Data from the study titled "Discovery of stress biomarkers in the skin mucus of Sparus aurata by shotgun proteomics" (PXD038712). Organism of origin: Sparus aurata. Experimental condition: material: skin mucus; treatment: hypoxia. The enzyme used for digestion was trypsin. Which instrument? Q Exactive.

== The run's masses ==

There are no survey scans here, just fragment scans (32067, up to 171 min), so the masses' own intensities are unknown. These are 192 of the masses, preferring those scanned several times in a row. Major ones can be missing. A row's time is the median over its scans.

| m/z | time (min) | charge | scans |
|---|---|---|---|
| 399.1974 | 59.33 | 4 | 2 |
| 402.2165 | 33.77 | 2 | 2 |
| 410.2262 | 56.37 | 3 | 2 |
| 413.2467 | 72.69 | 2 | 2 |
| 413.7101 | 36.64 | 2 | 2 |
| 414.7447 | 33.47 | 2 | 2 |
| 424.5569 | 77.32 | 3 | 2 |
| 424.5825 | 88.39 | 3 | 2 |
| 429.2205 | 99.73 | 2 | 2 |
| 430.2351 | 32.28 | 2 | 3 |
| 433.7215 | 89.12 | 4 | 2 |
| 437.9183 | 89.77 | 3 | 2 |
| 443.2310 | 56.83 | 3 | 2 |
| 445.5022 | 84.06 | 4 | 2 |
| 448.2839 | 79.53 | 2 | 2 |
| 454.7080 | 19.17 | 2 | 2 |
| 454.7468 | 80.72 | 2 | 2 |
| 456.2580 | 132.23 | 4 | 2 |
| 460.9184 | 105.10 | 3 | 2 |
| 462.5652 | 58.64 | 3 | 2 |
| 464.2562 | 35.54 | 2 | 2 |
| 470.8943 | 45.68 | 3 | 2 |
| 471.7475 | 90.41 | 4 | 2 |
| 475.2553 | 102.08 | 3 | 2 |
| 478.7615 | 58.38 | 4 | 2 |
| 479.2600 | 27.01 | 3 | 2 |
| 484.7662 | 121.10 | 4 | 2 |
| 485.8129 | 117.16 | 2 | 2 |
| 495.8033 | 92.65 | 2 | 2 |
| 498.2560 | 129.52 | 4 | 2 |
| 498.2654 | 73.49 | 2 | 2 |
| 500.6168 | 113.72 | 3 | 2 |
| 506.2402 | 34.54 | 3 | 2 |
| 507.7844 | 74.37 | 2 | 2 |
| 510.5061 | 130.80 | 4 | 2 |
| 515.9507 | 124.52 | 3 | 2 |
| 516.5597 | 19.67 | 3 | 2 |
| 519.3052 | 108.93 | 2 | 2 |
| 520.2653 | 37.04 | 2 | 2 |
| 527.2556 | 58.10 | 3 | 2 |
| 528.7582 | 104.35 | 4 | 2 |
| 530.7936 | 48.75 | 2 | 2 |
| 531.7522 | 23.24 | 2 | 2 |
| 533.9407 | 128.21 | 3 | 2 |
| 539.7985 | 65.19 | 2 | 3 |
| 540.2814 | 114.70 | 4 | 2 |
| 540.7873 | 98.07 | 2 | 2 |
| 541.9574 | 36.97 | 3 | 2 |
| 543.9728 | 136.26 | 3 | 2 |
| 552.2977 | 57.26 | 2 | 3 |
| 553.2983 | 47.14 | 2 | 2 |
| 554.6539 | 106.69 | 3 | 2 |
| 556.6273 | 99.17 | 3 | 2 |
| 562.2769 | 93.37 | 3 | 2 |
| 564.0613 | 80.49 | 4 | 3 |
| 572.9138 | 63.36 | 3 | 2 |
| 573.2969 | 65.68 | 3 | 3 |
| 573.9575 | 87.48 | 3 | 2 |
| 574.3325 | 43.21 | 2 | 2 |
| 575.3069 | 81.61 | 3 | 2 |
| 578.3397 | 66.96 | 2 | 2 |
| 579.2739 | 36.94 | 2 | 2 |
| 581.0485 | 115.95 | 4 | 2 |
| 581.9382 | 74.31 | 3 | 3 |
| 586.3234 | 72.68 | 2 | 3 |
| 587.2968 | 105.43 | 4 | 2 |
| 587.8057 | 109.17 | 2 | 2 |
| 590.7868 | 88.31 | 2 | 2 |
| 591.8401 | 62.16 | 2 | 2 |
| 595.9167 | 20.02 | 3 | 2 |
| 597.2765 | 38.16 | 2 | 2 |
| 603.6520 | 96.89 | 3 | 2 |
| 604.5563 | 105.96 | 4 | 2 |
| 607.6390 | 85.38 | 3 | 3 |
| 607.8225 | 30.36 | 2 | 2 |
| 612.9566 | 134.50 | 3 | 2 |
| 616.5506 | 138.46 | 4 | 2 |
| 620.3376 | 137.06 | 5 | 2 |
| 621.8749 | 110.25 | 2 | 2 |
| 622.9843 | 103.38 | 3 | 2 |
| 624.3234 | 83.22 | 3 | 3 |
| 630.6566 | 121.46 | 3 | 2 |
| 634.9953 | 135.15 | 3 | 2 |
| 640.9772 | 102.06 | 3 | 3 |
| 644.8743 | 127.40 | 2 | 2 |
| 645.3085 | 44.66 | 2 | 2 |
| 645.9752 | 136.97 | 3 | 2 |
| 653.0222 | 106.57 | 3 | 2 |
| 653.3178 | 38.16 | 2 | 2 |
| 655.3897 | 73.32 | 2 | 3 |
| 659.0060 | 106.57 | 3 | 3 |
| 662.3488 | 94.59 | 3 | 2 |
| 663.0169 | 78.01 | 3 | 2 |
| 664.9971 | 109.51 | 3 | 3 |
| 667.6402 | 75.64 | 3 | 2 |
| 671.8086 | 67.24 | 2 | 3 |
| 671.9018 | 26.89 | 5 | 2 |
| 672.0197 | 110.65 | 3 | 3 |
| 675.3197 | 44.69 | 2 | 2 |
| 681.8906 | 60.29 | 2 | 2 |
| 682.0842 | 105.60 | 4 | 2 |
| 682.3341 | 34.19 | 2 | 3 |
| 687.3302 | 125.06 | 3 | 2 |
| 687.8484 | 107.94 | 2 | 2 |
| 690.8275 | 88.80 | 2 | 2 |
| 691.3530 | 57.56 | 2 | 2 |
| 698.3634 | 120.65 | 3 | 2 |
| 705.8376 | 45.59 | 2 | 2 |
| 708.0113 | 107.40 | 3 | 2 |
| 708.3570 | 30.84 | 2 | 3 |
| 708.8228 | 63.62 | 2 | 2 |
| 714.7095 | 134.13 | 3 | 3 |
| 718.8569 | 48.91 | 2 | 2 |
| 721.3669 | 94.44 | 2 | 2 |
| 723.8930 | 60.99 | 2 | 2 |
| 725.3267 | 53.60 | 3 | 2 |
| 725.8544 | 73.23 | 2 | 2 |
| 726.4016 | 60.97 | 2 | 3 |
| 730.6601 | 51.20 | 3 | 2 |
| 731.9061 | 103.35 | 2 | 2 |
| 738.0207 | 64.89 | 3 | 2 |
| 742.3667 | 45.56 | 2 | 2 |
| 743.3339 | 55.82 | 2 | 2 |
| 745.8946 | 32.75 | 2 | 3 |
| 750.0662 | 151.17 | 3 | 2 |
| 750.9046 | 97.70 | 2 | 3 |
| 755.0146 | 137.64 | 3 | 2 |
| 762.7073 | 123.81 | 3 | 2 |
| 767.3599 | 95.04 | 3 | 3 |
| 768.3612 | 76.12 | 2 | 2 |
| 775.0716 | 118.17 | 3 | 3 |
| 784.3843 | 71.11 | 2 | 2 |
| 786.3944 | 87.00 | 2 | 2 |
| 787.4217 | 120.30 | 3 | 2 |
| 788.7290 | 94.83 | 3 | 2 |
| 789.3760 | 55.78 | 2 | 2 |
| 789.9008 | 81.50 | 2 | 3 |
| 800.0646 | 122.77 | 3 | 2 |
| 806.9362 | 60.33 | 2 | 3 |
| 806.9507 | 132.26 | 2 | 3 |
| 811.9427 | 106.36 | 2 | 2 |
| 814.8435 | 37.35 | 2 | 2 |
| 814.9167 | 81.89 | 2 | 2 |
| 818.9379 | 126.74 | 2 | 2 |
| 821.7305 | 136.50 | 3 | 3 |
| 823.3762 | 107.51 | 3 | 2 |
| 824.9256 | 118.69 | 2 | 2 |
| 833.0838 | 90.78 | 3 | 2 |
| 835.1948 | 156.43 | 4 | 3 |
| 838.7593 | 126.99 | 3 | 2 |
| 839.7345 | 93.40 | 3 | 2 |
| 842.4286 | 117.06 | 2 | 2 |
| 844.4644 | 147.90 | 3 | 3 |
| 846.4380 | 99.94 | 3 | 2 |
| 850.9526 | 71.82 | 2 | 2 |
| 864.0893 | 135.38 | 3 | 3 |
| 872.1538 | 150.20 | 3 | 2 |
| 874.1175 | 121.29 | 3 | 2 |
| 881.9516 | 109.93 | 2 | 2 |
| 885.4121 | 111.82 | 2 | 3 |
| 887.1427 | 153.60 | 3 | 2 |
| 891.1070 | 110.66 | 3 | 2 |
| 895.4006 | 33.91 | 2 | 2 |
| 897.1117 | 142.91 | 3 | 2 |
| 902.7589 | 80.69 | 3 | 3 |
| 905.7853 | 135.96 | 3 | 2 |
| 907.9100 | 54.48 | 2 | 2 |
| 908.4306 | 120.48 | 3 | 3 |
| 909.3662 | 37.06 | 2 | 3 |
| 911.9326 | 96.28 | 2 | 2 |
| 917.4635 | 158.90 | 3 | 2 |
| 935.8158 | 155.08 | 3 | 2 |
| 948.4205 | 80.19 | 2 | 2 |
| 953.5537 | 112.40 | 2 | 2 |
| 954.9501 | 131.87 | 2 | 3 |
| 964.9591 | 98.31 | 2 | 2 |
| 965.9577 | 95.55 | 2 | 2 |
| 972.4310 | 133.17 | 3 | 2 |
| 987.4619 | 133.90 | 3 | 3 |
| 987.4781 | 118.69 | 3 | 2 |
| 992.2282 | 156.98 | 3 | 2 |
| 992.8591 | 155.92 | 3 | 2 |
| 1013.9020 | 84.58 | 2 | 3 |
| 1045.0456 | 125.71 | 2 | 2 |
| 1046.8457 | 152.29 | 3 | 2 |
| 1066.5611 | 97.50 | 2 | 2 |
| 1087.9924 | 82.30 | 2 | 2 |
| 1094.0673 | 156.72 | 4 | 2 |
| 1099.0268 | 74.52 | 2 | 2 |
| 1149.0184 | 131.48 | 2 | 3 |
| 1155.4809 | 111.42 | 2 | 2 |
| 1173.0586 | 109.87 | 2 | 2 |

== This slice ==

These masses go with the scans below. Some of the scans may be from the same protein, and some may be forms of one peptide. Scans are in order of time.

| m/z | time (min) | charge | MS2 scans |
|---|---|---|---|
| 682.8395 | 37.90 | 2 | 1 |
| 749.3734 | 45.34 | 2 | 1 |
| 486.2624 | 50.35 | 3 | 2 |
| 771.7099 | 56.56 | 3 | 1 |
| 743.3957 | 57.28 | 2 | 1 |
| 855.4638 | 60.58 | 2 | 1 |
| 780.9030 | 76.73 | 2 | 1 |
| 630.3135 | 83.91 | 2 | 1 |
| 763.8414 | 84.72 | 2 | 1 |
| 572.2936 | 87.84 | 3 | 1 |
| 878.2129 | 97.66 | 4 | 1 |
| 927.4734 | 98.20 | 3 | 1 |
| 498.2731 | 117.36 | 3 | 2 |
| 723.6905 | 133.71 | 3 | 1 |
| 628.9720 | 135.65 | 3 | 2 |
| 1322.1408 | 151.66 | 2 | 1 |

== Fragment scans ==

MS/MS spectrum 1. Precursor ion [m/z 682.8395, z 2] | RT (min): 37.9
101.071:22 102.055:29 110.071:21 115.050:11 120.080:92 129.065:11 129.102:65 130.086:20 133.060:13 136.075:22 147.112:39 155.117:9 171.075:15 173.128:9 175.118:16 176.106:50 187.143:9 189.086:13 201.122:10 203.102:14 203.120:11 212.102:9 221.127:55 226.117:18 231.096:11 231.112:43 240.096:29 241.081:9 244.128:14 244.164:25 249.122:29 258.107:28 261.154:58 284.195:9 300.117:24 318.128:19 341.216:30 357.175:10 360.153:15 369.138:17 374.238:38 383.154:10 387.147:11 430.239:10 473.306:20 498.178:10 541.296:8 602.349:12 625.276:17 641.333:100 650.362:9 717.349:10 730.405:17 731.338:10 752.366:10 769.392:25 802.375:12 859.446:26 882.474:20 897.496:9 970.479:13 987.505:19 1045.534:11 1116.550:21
Matched peaks: 147.112 [y1+ +K]; 261.154 [y2+ +N]; 374.238 [y3+ +I]; 473.306 [y4+ +V]; 602.349 [y5+ +E]; 730.405 [y6+ +Q]; 859.446 [y7+ +E]; 987.505 [y8+ +Q]; 1116.550 [y9+ +E]; 249.122 [b2+ +FT]; 129.102 [y1-H2O+]; 130.086 [y1-NH3+]; 244.128 [y2-NH3+]; 970.479 [y8-NH3+]; 231.112 [b2-H2O+]; 360.153 [b3-H2O+]; 221.127 [a2+]; 357.175 [internal QEV]; 369.138 [internal EQE-H2O]; 387.147 [internal EQE]; 101.071 [immonium Q]; 102.055 [immonium E]; 120.080 [immonium F]
ID: FTEQEQEVINK
How sure: firm
Other candidates: n/a
Source protein: AIG1-type G domain-containing protein (A0A671UQ48)

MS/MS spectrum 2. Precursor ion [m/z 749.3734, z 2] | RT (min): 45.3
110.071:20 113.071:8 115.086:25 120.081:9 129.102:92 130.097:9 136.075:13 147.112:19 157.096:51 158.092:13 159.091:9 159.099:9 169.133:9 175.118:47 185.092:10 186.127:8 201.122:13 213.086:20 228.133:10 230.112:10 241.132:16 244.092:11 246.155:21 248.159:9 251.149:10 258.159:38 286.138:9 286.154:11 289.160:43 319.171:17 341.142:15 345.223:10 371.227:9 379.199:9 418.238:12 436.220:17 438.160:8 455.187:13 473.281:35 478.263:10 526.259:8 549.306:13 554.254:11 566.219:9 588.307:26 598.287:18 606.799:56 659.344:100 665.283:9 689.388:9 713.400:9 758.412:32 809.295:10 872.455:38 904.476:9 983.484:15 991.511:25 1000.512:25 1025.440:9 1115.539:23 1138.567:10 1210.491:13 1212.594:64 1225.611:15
Matched peaks: 175.118 [y1+ +R]; 246.155 [y2+ +A]; 345.223 [y3+ +V]; 473.281 [y4+ +Q]; 588.307 [y5+ +D]; 659.344 [y6+ +A]; 758.412 [y7+ +V]; 872.455 [y8+ +N]; 1000.512 [y9+ +Q]; 1115.539 [y10+ +D]; 1212.594 [y11+ +P]; 606.799 [y11++]; 157.096 [b2+ +GV]; 286.138 [b3+ +E]; 1025.440 [b10+]; 158.092 [y1-NH3+]; 983.484 [y9-NH3+]; 598.287 [y11-NH3++]; 129.102 [a2+]; 185.092 [internal PD-CO]; 213.086 [internal PD]; 228.133 [internal QV]; 244.092 [internal DQ]; 341.142 [internal PDQ]; 455.187 [internal PDQN]; 554.254 [internal PDQNV]
ID: GVEPDQNVADQVAR
How sure: good
Other candidates: n/a
Source protein: Torsin (tor1, A0A671WAQ0)

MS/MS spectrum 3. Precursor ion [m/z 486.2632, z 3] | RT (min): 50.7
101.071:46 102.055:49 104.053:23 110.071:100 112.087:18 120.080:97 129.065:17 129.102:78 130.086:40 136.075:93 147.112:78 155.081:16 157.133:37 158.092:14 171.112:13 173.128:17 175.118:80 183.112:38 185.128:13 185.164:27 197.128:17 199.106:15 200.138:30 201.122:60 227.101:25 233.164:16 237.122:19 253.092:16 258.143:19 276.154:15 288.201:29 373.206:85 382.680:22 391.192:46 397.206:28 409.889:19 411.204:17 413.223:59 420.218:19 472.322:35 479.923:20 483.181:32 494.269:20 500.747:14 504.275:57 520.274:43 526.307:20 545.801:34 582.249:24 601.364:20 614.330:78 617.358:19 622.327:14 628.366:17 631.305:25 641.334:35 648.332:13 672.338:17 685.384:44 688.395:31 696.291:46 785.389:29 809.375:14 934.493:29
Matched peaks: 175.118 [y1+ +R]; 288.201 [y2+ +L]; 472.322 [y4+ +AL]; 601.364 [y5+ +E]; 688.395 [y6+ +S]; 413.223 [b4+]; 526.307 [b5+ +L]; 641.334 [b6+ +D]; 158.092 [y1-NH3+]; 101.071 [immonium Q]; 102.055 [immonium E]; 112.087 [immonium R-NH3]
ID: RAGQLDQSEALLR
How sure: good
Other candidates: EVHRPGYLLSER isolated at M+1 - speculative
Source protein: Pre-mRNA-processing factor 39-like (si:ch211-114c17.1, A0A671WGI9)
Looks chimeric with: TEHDVNIQFPEK/3 at m/z 486.24, with 147.112 [y1+]; 276.154 [y2+]; 373.206 [y3+]; 483.181 [b4+]; 520.274 [y4+]; 582.249 [b5+]; 648.332 [y5+]; 696.291 [b6+]; 809.375 [b7+]

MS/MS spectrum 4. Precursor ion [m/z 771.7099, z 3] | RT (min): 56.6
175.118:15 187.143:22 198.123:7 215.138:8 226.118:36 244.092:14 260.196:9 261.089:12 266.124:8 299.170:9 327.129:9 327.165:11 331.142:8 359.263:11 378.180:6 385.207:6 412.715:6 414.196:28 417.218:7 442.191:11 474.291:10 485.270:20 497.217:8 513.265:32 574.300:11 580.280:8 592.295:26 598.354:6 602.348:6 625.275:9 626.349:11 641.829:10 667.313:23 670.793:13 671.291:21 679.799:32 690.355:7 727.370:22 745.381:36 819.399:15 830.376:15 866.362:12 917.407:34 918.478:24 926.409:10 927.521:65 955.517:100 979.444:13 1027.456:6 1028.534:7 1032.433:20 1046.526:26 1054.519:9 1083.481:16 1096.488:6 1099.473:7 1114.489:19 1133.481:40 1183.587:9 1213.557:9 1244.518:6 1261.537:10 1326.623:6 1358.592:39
Matched peaks: 175.118 [y1+ +R]; 417.218 [y3+ +NQ]; 580.280 [y4+ +Y]; 667.313 [y5+ +S]; 830.376 [y6+ +Y]; 917.407 [y7+ +S]; 1032.433 [y8+ +D]; 1133.481 [y9+ +T]; 1261.537 [y10+ +Q]; 1358.592 [y11+ +P]; 679.799 [y11++]; 745.381 [b7+]; 955.517 [b9+ +PL]; 1244.518 [y10-NH3+]; 670.793 [y11-H2O++]; 671.291 [y11-NH3++]; 727.370 [b7-H2O+]; 412.715 [b8-H2O++]; 927.521 [a9+]; 198.123 [internal PQ-CO]; 226.118 [internal PQ]; 327.165 [internal PQT]; 385.207 [internal SSPL]; 442.191 [internal PQTD]
ID: IRTEASSPLPQTDSYSYNQR
How sure: firm
Other candidates: n/a
Source protein: Protein phosphatase 1, regulatory subunit 13 like (ppp1r13l, A0A671XLK4)

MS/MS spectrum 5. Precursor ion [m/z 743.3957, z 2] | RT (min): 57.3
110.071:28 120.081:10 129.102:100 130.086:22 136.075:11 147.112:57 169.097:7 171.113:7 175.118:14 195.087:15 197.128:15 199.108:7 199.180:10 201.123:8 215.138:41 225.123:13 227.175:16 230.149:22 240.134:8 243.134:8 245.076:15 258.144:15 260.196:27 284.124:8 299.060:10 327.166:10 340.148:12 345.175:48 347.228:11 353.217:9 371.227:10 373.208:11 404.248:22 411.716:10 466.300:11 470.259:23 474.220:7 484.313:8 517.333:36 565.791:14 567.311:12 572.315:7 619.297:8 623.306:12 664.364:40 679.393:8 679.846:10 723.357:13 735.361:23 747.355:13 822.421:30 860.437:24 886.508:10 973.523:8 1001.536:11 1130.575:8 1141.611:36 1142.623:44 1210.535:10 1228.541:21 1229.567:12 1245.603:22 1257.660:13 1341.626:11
Matched peaks: 175.118 [y1+ +R]; 619.297 [y5+]; 747.355 [y6+ +Q]; 860.437 [y7+ +L]; 973.523 [y8+ +I]; 1141.611 [y10+ +PA]; 230.149 [b2+ +KT]; 345.175 [b3+ +D]; 327.166 [b3-H2O+]; 1142.623 [y10+ iso1]
ID: KTDPAILQAMNQR
How sure: firm
Other candidates: n/a
Source protein: N-acetylglucosamine-6-sulfatase (gnsb, A0A671YUG8)
Looks chimeric with: ELDEDNIRNELK/2 at m/z 744.37, with 147.112 [y1+]; 243.134 [b2+]; 260.196 [y2+]; 886.508 [y7+]; 1001.536 [y8+]; 1130.575 [y9+]; 1228.541 [b10+]; 1245.603 [y10+]; 1341.626 [b11+]

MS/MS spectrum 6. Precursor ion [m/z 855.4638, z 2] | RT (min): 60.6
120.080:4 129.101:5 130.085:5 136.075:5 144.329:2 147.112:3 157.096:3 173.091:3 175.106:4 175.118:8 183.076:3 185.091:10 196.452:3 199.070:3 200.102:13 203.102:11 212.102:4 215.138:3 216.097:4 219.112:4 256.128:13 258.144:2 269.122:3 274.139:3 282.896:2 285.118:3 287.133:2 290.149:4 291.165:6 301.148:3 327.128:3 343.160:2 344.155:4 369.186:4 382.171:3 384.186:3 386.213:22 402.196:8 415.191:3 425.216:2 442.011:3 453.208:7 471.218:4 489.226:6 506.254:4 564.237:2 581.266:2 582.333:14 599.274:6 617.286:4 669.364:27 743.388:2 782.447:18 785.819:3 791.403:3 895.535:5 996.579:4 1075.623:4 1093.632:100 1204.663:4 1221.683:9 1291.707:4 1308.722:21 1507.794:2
Matched peaks: 175.118 [y1+ +R]; 386.213 [y3+ +PN]; 582.333 [y5+ +PV]; 669.364 [y6+ +S]; 782.447 [y7+ +I]; 895.535 [y8+ +I]; 996.579 [y9+ +T]; 1093.632 [y10+ +P]; 1221.683 [y11+ +Q]; 1308.722 [y12+ +S]; 203.102 [b2+ +TT]; 274.139 [b3+ +A]; 402.196 [b4+ +Q]; 489.226 [b5+ +S]; 617.286 [b6+ +Q]; 369.186 [y3-NH3+]; 1075.623 [y10-H2O+]; 1204.663 [y11-NH3+]; 185.091 [b2-H2O+]; 256.128 [b3-H2O+]; 384.186 [b4-H2O+]; 471.218 [b5-H2O+]; 599.274 [b6-H2O+]; 175.106 [a2+]; 173.091 [internal TA]; 200.102 [internal AQ]; 212.102 [internal PN]; 215.138 [internal TI]; 216.097 [internal QS]; 269.122 [internal AQS-H2O]; 287.133 [internal AQS]; 301.148 [internal TAQ]; 344.155 [internal QSQ]; 415.191 [internal AQSQ]
ID: TTAQSQPTIISPVPNR
How sure: firm
Other candidates: n/a
Source protein: E3 ubiquitin-protein ligase RNF114 (RNF114, A0A671WF75)

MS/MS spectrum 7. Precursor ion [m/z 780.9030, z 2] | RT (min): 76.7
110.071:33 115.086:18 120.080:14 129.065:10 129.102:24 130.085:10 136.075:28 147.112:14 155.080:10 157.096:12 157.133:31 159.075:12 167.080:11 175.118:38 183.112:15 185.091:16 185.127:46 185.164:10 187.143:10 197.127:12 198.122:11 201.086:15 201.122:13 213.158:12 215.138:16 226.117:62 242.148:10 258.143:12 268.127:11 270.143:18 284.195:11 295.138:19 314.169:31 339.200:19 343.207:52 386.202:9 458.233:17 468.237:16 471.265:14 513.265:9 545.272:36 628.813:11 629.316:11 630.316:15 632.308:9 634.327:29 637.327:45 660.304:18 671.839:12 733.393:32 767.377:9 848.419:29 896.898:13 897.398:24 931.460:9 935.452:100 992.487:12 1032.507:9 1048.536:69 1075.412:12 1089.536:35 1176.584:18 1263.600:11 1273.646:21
Matched peaks: 175.118 [y1+ +R]; 343.207 [y3+ +PA]; 471.265 [y4+ +Q]; 634.327 [y5+ +Y]; 733.393 [y6+ +V]; 848.419 [y7+ +D]; 935.452 [y8+ +S]; 1048.536 [y9+ +L]; 1176.584 [y10+ +Q]; 1273.646 [y11+ +P]; 637.327 [y11++]; 201.122 [b2+ +LS]; 513.265 [b5+ +SPQ]; 628.813 [y11-NH3++]; 671.839 [y12-H2O++]; 183.112 [b2-H2O+]; 270.143 [b3-H2O+]; 157.096 [internal SP-CO]; 167.080 [internal SP-H2O]; 185.091 [internal SP]; 198.122 [internal PQ-CO]; 226.117 [internal PQ]; 242.148 [internal QL]; 339.200 [internal PQL]; 136.075 [immonium Y]; 629.316 [y11-NH3++ iso1]
ID: LSSPQLSDVYQPAR
How sure: firm
Other candidates: n/a
Source protein: ADP-ribosylhydrolase ARH3 (ADPRS, A0A671XLQ6)

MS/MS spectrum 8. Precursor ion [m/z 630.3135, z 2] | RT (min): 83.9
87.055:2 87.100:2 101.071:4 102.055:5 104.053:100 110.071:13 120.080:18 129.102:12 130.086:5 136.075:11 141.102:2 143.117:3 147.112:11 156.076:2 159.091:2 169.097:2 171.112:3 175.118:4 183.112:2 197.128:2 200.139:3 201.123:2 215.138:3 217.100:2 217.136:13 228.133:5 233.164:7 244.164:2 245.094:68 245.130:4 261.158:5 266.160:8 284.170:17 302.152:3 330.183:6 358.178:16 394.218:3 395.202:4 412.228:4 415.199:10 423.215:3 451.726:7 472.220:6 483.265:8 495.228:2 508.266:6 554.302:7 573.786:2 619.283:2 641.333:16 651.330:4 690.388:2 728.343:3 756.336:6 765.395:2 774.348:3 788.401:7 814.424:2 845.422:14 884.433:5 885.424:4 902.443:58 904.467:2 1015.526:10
Matched peaks: 147.112 [y1+ +K]; 284.170 [y2+ +H]; 412.228 [y3+ +Q]; 483.265 [y4+ +A]; 554.302 [y5+ +A]; 641.333 [y6+ +S]; 788.401 [y7+ +F]; 845.422 [y8+ +G]; 423.215 [y8++]; 902.443 [y9+ +G]; 451.726 [y9++]; 1015.526 [y10+ +L]; 508.266 [y10++]; 573.786 [y11++ +M]; 245.094 [b2+ +(ac)-AM]; 358.178 [b3+ +L]; 415.199 [b4+ +G]; 472.220 [b5+ +G]; 619.283 [b6+ +F]; 129.102 [y1-H2O+]; 130.086 [y1-NH3+]; 266.160 [y2-H2O+]; 394.218 [y3-H2O+]; 395.202 [y3-NH3+]; 884.433 [y9-H2O+]; 885.424 [y9-NH3+]; 217.100 [a2+]; 330.183 [a3+]; 143.117 [internal LG-CO]; 171.112 [internal LG]; 217.136 [internal ML-CO]; 228.133 [internal LGG]; 245.130 [internal ML]; 302.152 [internal MLG]; 101.071 [immonium Q]; 104.053 [immonium M]; 110.071 [immonium H]; 120.080 [immonium F]
ID: (ac)-AMLGGFSAAQHK
How sure: firm
Other candidates: n/a
Source protein: E3 ubiquitin-protein ligase RNF114 (RNF114, A0A671WF75)

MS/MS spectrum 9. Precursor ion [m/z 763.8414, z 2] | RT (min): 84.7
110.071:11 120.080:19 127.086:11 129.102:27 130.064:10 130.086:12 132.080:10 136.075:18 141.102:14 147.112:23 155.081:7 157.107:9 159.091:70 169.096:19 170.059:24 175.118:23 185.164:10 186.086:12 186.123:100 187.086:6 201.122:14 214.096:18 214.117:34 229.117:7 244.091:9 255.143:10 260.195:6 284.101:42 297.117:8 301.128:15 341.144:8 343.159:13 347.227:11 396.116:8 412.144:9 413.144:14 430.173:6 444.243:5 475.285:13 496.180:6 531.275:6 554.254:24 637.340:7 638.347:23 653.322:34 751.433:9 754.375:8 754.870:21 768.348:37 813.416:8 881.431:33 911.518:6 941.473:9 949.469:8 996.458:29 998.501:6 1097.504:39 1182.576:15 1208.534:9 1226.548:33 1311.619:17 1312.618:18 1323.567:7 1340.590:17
Matched peaks: 175.118 [y1+ +R]; 554.254 [y4+ +SYE]; 653.322 [y5+ +V]; 768.348 [y6+ +D]; 881.431 [y7+ +L]; 996.458 [y8+ +D]; 1097.504 [y9+ +T]; 1226.548 [y10+ +E]; 1340.590 [y11+ +N]; 301.128 [b2+ +WN]; 430.173 [b3+ +E]; 157.107 [y1-H2O+]; 1208.534 [y10-H2O+]; 1323.567 [y11-NH3+]; 284.101 [b2-NH3+]; 413.144 [b3-NH3+]; 201.122 [internal DL-CO]; 229.117 [internal DL]; 244.091 [internal NE]; 136.075 [immonium Y]; 159.091 [immonium W]
ID: WNETDLDVSYER
How sure: firm
Other candidates: n/a
Source protein: Protein phosphatase 1, regulatory subunit 13 like (ppp1r13l, A0A671XLK4)
Looks chimeric with: NVEGQDMLYQSLK/2 at m/z 762.87, with 147.112 [y1+]; 214.117 [b2+]; 260.195 [y2+]; 343.159 [b3+]; 347.227 [y3+]; 475.285 [y4+]; 638.347 [y5+]; 751.433 [y6+]; 1182.576 [y10+]; 1311.619 [y11+]

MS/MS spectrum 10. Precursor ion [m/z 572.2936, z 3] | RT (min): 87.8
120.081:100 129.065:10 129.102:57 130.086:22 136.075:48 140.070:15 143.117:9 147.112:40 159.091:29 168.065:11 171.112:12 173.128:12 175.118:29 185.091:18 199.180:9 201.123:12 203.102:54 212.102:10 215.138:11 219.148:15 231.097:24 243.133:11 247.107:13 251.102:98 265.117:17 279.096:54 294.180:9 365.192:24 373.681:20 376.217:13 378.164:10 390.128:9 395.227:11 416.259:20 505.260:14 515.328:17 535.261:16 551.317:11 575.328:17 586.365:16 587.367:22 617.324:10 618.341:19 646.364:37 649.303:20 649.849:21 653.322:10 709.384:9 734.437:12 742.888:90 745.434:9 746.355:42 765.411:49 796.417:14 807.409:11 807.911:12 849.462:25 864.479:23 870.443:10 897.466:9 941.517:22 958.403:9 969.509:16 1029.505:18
Matched peaks: 175.118 [y1+ +R]; 535.261 [y4+ +SSW]; 649.303 [y5+ +N]; 746.355 [y6+ +P]; 373.681 [y6++]; 1029.505 [y9+ +PSV]; 649.849 [y11++ +LR]; 742.888 [y12++ +W]; 807.409 [y13++ +E]; 231.097 [b2+ +TE]; 870.443 [b7+]; 969.509 [b8+ +V]; 203.102 [a2+]; 941.517 [a8+]; 159.091 [immonium W]; 807.911 [y13++ iso1]
ID: TEWLRPSVPNSSWR
How sure: firm
Other candidates: n/a
Source protein: Protein phosphatase 1, regulatory subunit 13 like (ppp1r13l, A0A671XLK4)
Looks chimeric with: HNIPIAVATSSAGVTFK/3 at m/z 571.65, with 147.112 [y1+]; 294.180 [y2+]; 365.192 [b3+]; 395.227 [y3+]; 551.317 [y5+]; 575.328 [b5+]; 646.364 [b6+]; 709.384 [y7+]; 745.434 [b7+]; 796.417 [y8+]; 897.466 [y9+]

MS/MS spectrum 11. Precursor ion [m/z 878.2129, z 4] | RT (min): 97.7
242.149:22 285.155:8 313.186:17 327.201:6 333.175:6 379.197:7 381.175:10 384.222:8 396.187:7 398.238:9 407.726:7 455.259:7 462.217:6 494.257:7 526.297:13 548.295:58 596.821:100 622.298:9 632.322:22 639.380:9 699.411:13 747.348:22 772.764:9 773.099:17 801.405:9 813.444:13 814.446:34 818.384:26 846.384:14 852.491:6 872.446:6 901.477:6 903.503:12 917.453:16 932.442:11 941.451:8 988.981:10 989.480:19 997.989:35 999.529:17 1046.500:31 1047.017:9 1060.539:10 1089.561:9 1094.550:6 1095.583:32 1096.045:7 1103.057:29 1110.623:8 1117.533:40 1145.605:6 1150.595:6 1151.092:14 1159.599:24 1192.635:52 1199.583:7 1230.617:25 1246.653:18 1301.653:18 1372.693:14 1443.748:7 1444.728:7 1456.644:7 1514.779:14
Matched peaks: 379.197 [y3+ +TMK]; 814.446 [y8+]; 407.726 [y8++]; 901.477 [y9+ +S]; 1095.583 [y11+ +PP]; 548.295 [y11++]; 1192.635 [y12+ +P]; 596.821 [y12++]; 846.384 [b9+]; 1199.583 [b12+ +PQK]; 941.451 [b18++]; 997.989 [b19++ +L]; 1103.057 [b21++ +PI]; 1159.599 [b22++ +I]; 932.442 [b18-H2O++]; 988.981 [b19-H2O++]; 989.480 [b19-NH3++]; 1094.550 [b21-NH3++]; 1150.595 [b22-H2O++]; 1151.092 [b22-NH3++]; 818.384 [a9+]; 455.259 [internal TPQK]
ID: GPNQGPHGTPQKPQQNQSLPIIPPPSPGPALTMK
How sure: good
Other candidates: n/a
Source protein: Splicing factor proline/glutamine-rich (sfpq, A0A671YVS8)

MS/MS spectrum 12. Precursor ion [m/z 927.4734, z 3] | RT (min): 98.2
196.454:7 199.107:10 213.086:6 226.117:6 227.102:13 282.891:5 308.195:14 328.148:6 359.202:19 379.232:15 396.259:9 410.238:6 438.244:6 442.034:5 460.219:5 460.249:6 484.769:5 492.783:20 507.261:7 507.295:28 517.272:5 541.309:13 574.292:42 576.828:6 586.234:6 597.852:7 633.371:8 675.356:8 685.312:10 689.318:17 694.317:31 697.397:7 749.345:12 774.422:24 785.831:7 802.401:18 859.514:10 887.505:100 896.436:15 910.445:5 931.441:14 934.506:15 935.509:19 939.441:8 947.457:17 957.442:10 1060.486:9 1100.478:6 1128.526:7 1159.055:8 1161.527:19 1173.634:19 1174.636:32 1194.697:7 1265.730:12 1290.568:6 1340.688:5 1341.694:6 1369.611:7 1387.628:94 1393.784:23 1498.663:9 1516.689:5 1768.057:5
Matched peaks: 359.202 [y3+ +PSR]; 460.249 [y4+ +T]; 517.272 [y5+ +G]; 574.292 [y6+ +G]; 689.318 [y7+ +D]; 802.401 [y8+ +L]; 931.441 [y9+ +E]; 1060.486 [y10+ +E]; 1161.527 [y11+ +T]; 1290.568 [y12+ +E]; 1387.628 [y13+ +P]; 694.317 [y13++]; 947.457 [y18++]; 507.261 [b4+]; 675.356 [b6+ +PA]; 774.422 [b7+ +V]; 887.505 [b8+ +I]; 492.783 [b9++ +P]; 541.309 [b10++ +P]; 1194.697 [b11+ +L]; 597.852 [b11++]; 1265.730 [b12+ +A]; 633.371 [b12++]; 1393.784 [b13+ +Q]; 697.397 [b13++]; 1369.611 [y13-H2O+]; 685.312 [y13-H2O++]; 1498.663 [y14-NH3+]; 749.345 [y14-H2O++]; 859.514 [a8+]; 199.107 [internal TP]; 226.117 [internal QP]; 227.102 [internal PE]; 308.195 [internal IPP]; 328.148 [internal PET]; 379.232 [internal PPLA]; 410.238 [internal PLAQ]; 586.234 [internal PETEE]
ID: LQQHPAVIPPLAQPETEELDGGTPSR
How sure: good
Other candidates: n/a
Source protein: Exocyst complex component 1 (EXOC1, A0A671TT04)

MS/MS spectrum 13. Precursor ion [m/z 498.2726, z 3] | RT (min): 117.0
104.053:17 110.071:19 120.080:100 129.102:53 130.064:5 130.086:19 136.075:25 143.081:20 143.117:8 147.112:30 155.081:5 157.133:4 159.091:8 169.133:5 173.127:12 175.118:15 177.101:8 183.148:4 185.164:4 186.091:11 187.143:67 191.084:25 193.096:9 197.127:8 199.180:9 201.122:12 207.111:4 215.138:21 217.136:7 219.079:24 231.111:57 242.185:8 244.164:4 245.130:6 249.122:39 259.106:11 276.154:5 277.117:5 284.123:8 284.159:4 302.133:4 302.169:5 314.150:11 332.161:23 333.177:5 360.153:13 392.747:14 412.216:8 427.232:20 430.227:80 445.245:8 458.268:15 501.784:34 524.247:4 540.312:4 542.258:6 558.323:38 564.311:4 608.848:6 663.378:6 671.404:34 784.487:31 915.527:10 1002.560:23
Matched peaks: 147.112 [y1+ +K]; 276.154 [y2+ +E]; 333.177 [y3+ +G]; 430.227 [y4+ +P]; 558.323 [y5+ +K]; 671.404 [y6+ +L]; 784.487 [y7+ +L]; 392.747 [y7++]; 915.527 [y8+ +M]; 458.268 [y8++]; 1002.560 [y9+ +S]; 501.784 [y9++]; 608.848 [y11++ +TL]; 277.117 [b2+ +EF]; 129.102 [y1-H2O+]; 130.086 [y1-NH3+]; 412.216 [y4-H2O+]; 540.312 [y5-H2O+]; 259.106 [b2-H2O+]; 360.153 [b3-H2O+]; 249.122 [a2+]; 155.081 [internal PG]; 173.127 [internal LS-CO]; 187.143 [internal TL-CO]; 191.084 [internal SM-CO]; 197.127 [internal TL-H2O]; 201.122 [internal LS]; 215.138 [internal TL]; 217.136 [internal ML-CO]; 219.079 [internal SM]; 242.185 [internal LK]; 245.130 [internal ML]; 284.123 [internal PGE]; 284.159 [internal TLS-H2O]; 302.169 [internal TLS]; 314.150 [internal LSM-H2O]; 332.161 [internal LSM]; 445.245 [internal LSML]; 104.053 [immonium M]; 120.080 [immonium F]
ID: EFTLSMLLKPGEK
How sure: firm
Other candidates: n/a
Source protein: Splicing factor proline/glutamine-rich (sfpq, A0A671YVS8)

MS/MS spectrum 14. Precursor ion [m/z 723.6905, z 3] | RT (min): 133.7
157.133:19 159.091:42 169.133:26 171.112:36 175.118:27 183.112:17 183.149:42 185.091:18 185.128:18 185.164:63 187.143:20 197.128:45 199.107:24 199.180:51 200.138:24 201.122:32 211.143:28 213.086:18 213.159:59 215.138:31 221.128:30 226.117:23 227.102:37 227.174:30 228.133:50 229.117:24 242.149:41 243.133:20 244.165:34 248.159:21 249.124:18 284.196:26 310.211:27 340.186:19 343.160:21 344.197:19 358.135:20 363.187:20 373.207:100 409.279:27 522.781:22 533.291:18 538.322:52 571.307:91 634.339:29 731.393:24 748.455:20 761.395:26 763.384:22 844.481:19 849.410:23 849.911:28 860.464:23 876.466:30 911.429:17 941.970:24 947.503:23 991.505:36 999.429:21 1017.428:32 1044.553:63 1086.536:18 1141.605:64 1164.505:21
Matched peaks: 373.207 [y3+ +PEK]; 1017.428 [y9+]; 1164.505 [y10+ +F]; 197.128 [b2+ +PV]; 310.211 [b3+ +L]; 409.279 [b4+ +V]; 538.322 [b5+ +E]; 748.455 [b7+ +PL]; 999.429 [y9-H2O+]; 169.133 [a2+]
ID: PVLVEPLEQFDDEDGLPEK
How sure: good
Other candidates: n/a
Source protein: Splicing factor proline/glutamine-rich (sfpq, A0A671YVS8)

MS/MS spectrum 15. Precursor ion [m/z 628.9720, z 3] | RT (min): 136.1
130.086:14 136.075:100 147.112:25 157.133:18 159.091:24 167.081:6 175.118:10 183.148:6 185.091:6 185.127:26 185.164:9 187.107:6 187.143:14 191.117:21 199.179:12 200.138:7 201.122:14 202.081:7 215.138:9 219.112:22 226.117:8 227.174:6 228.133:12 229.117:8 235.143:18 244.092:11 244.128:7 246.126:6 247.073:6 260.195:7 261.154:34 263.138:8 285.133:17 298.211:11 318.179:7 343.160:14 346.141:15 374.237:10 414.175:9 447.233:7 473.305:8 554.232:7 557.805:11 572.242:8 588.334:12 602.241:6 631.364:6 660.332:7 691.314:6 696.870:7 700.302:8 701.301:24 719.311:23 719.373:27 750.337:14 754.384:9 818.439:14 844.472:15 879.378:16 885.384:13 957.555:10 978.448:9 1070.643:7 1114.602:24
Matched peaks: no ion series assigned
ID: unidentified

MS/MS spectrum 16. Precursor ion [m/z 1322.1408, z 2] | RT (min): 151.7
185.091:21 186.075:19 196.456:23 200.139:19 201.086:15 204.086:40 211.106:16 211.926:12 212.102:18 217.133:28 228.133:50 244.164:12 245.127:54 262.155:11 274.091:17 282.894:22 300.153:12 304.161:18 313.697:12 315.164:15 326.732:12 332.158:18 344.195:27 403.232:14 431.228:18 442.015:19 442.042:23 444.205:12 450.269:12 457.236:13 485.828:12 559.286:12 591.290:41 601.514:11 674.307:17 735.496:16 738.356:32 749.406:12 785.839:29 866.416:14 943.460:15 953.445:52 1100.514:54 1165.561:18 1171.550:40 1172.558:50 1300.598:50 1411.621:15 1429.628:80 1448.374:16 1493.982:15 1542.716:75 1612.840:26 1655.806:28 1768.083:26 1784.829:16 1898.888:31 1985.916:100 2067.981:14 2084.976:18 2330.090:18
Matched peaks: 304.161 [y2+ +ER]; 403.232 [y3+ +V]; 591.290 [y5+ +GM]; 738.356 [y6+ +F]; 866.416 [y7+ +Q]; 953.445 [y8+ +S]; 1100.514 [y9+ +F]; 1171.550 [y10+ +A]; 1300.598 [y11+ +E]; 1429.628 [y12+ +E]; 1542.716 [y13+ +L]; 1655.806 [y14+ +L]; 1784.829 [y15+ +E]; 1898.888 [y16+ +N]; 1985.916 [y17+ +S]; 2084.976 [y18+ +V]; 228.133 [b2+ +NL]; 315.164 [b3+ +S]; 559.286 [b5+ +PF]; 1411.621 [y12-H2O+]; 211.106 [b2-NH3+]; 200.139 [a2+]; 185.091 [internal SP]; 201.086 [internal EA]; 217.133 [internal PF-CO]; 245.127 [internal PF]; 332.158 [internal SPF]; 344.195 [internal PFV]; 431.228 [internal SPFV]; 444.205 [internal SNEL]; 674.307 [internal PFVSNE]; 1172.558 [y10+ iso1]
ID: NLSPFVSNELLEEAFSQFGMVER
How sure: firm
Other candidates: n/a
Source protein: Splicing factor proline/glutamine-rich (sfpq, A0A671YVS8)

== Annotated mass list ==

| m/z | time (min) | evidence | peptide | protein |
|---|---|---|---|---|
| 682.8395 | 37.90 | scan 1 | FTEQEQEVINK | AIG1-type G domain-containing protein (A0A671UQ48) |
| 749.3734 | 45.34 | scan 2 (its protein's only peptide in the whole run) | GVEPDQNVADQVAR | tor1 (rests on one peptide) |
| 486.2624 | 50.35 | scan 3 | RAGQLDQSEALLR | si:ch211-114c17.1 |
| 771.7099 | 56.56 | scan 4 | IRTEASSPLPQTDSYSYNQR | ppp1r13l |
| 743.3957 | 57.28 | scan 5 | KTDPAILQAMNQR | gnsb |
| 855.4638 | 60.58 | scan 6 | TTAQSQPTIISPVPNR | RNF114 |
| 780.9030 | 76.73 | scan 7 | LSSPQLSDVYQPAR | ADPRS |
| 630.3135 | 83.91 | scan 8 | (ac)-AMLGGFSAAQHK | RNF114 |
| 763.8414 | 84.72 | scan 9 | WNETDLDVSYER | ppp1r13l |
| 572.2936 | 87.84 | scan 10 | TEWLRPSVPNSSWR | ppp1r13l |
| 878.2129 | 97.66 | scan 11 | GPNQGPHGTPQKPQQNQSLPIIPPPSPGPALTMK | sfpq |
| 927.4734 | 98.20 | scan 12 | LQQHPAVIPPLAQPETEELDGGTPSR | EXOC1 |
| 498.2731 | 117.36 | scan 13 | EFTLSMLLKPGEK | sfpq |
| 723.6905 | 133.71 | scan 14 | PVLVEPLEQFDDEDGLPEK | sfpq |
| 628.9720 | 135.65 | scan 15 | not assigned | - |
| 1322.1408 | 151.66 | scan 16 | NLSPFVSNELLEEAFSQFGMVER | sfpq |

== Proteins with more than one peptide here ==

- Scans 4, 9 and 10: 3 peptides of Protein phosphatase 1, regulatory subunit 13 like (ppp1r13l, A0A671XLK4). These scans cover residues 125-144, 254-265 and 274-287 of its 796 residues.
- Scans 6 and 8: 2 peptides of E3 ubiquitin-protein ligase RNF114 (RNF114, A0A671WF75). These scans cover residues 2-13 and 122-137 of its 227 residues.
- Scans 11, 13, 14 and 16: 4 peptides of Splicing factor proline/glutamine-rich (sfpq, A0A671YVS8). These scans cover residues 59-92, 265-277, 363-385 and 430-448 of its 676 residues.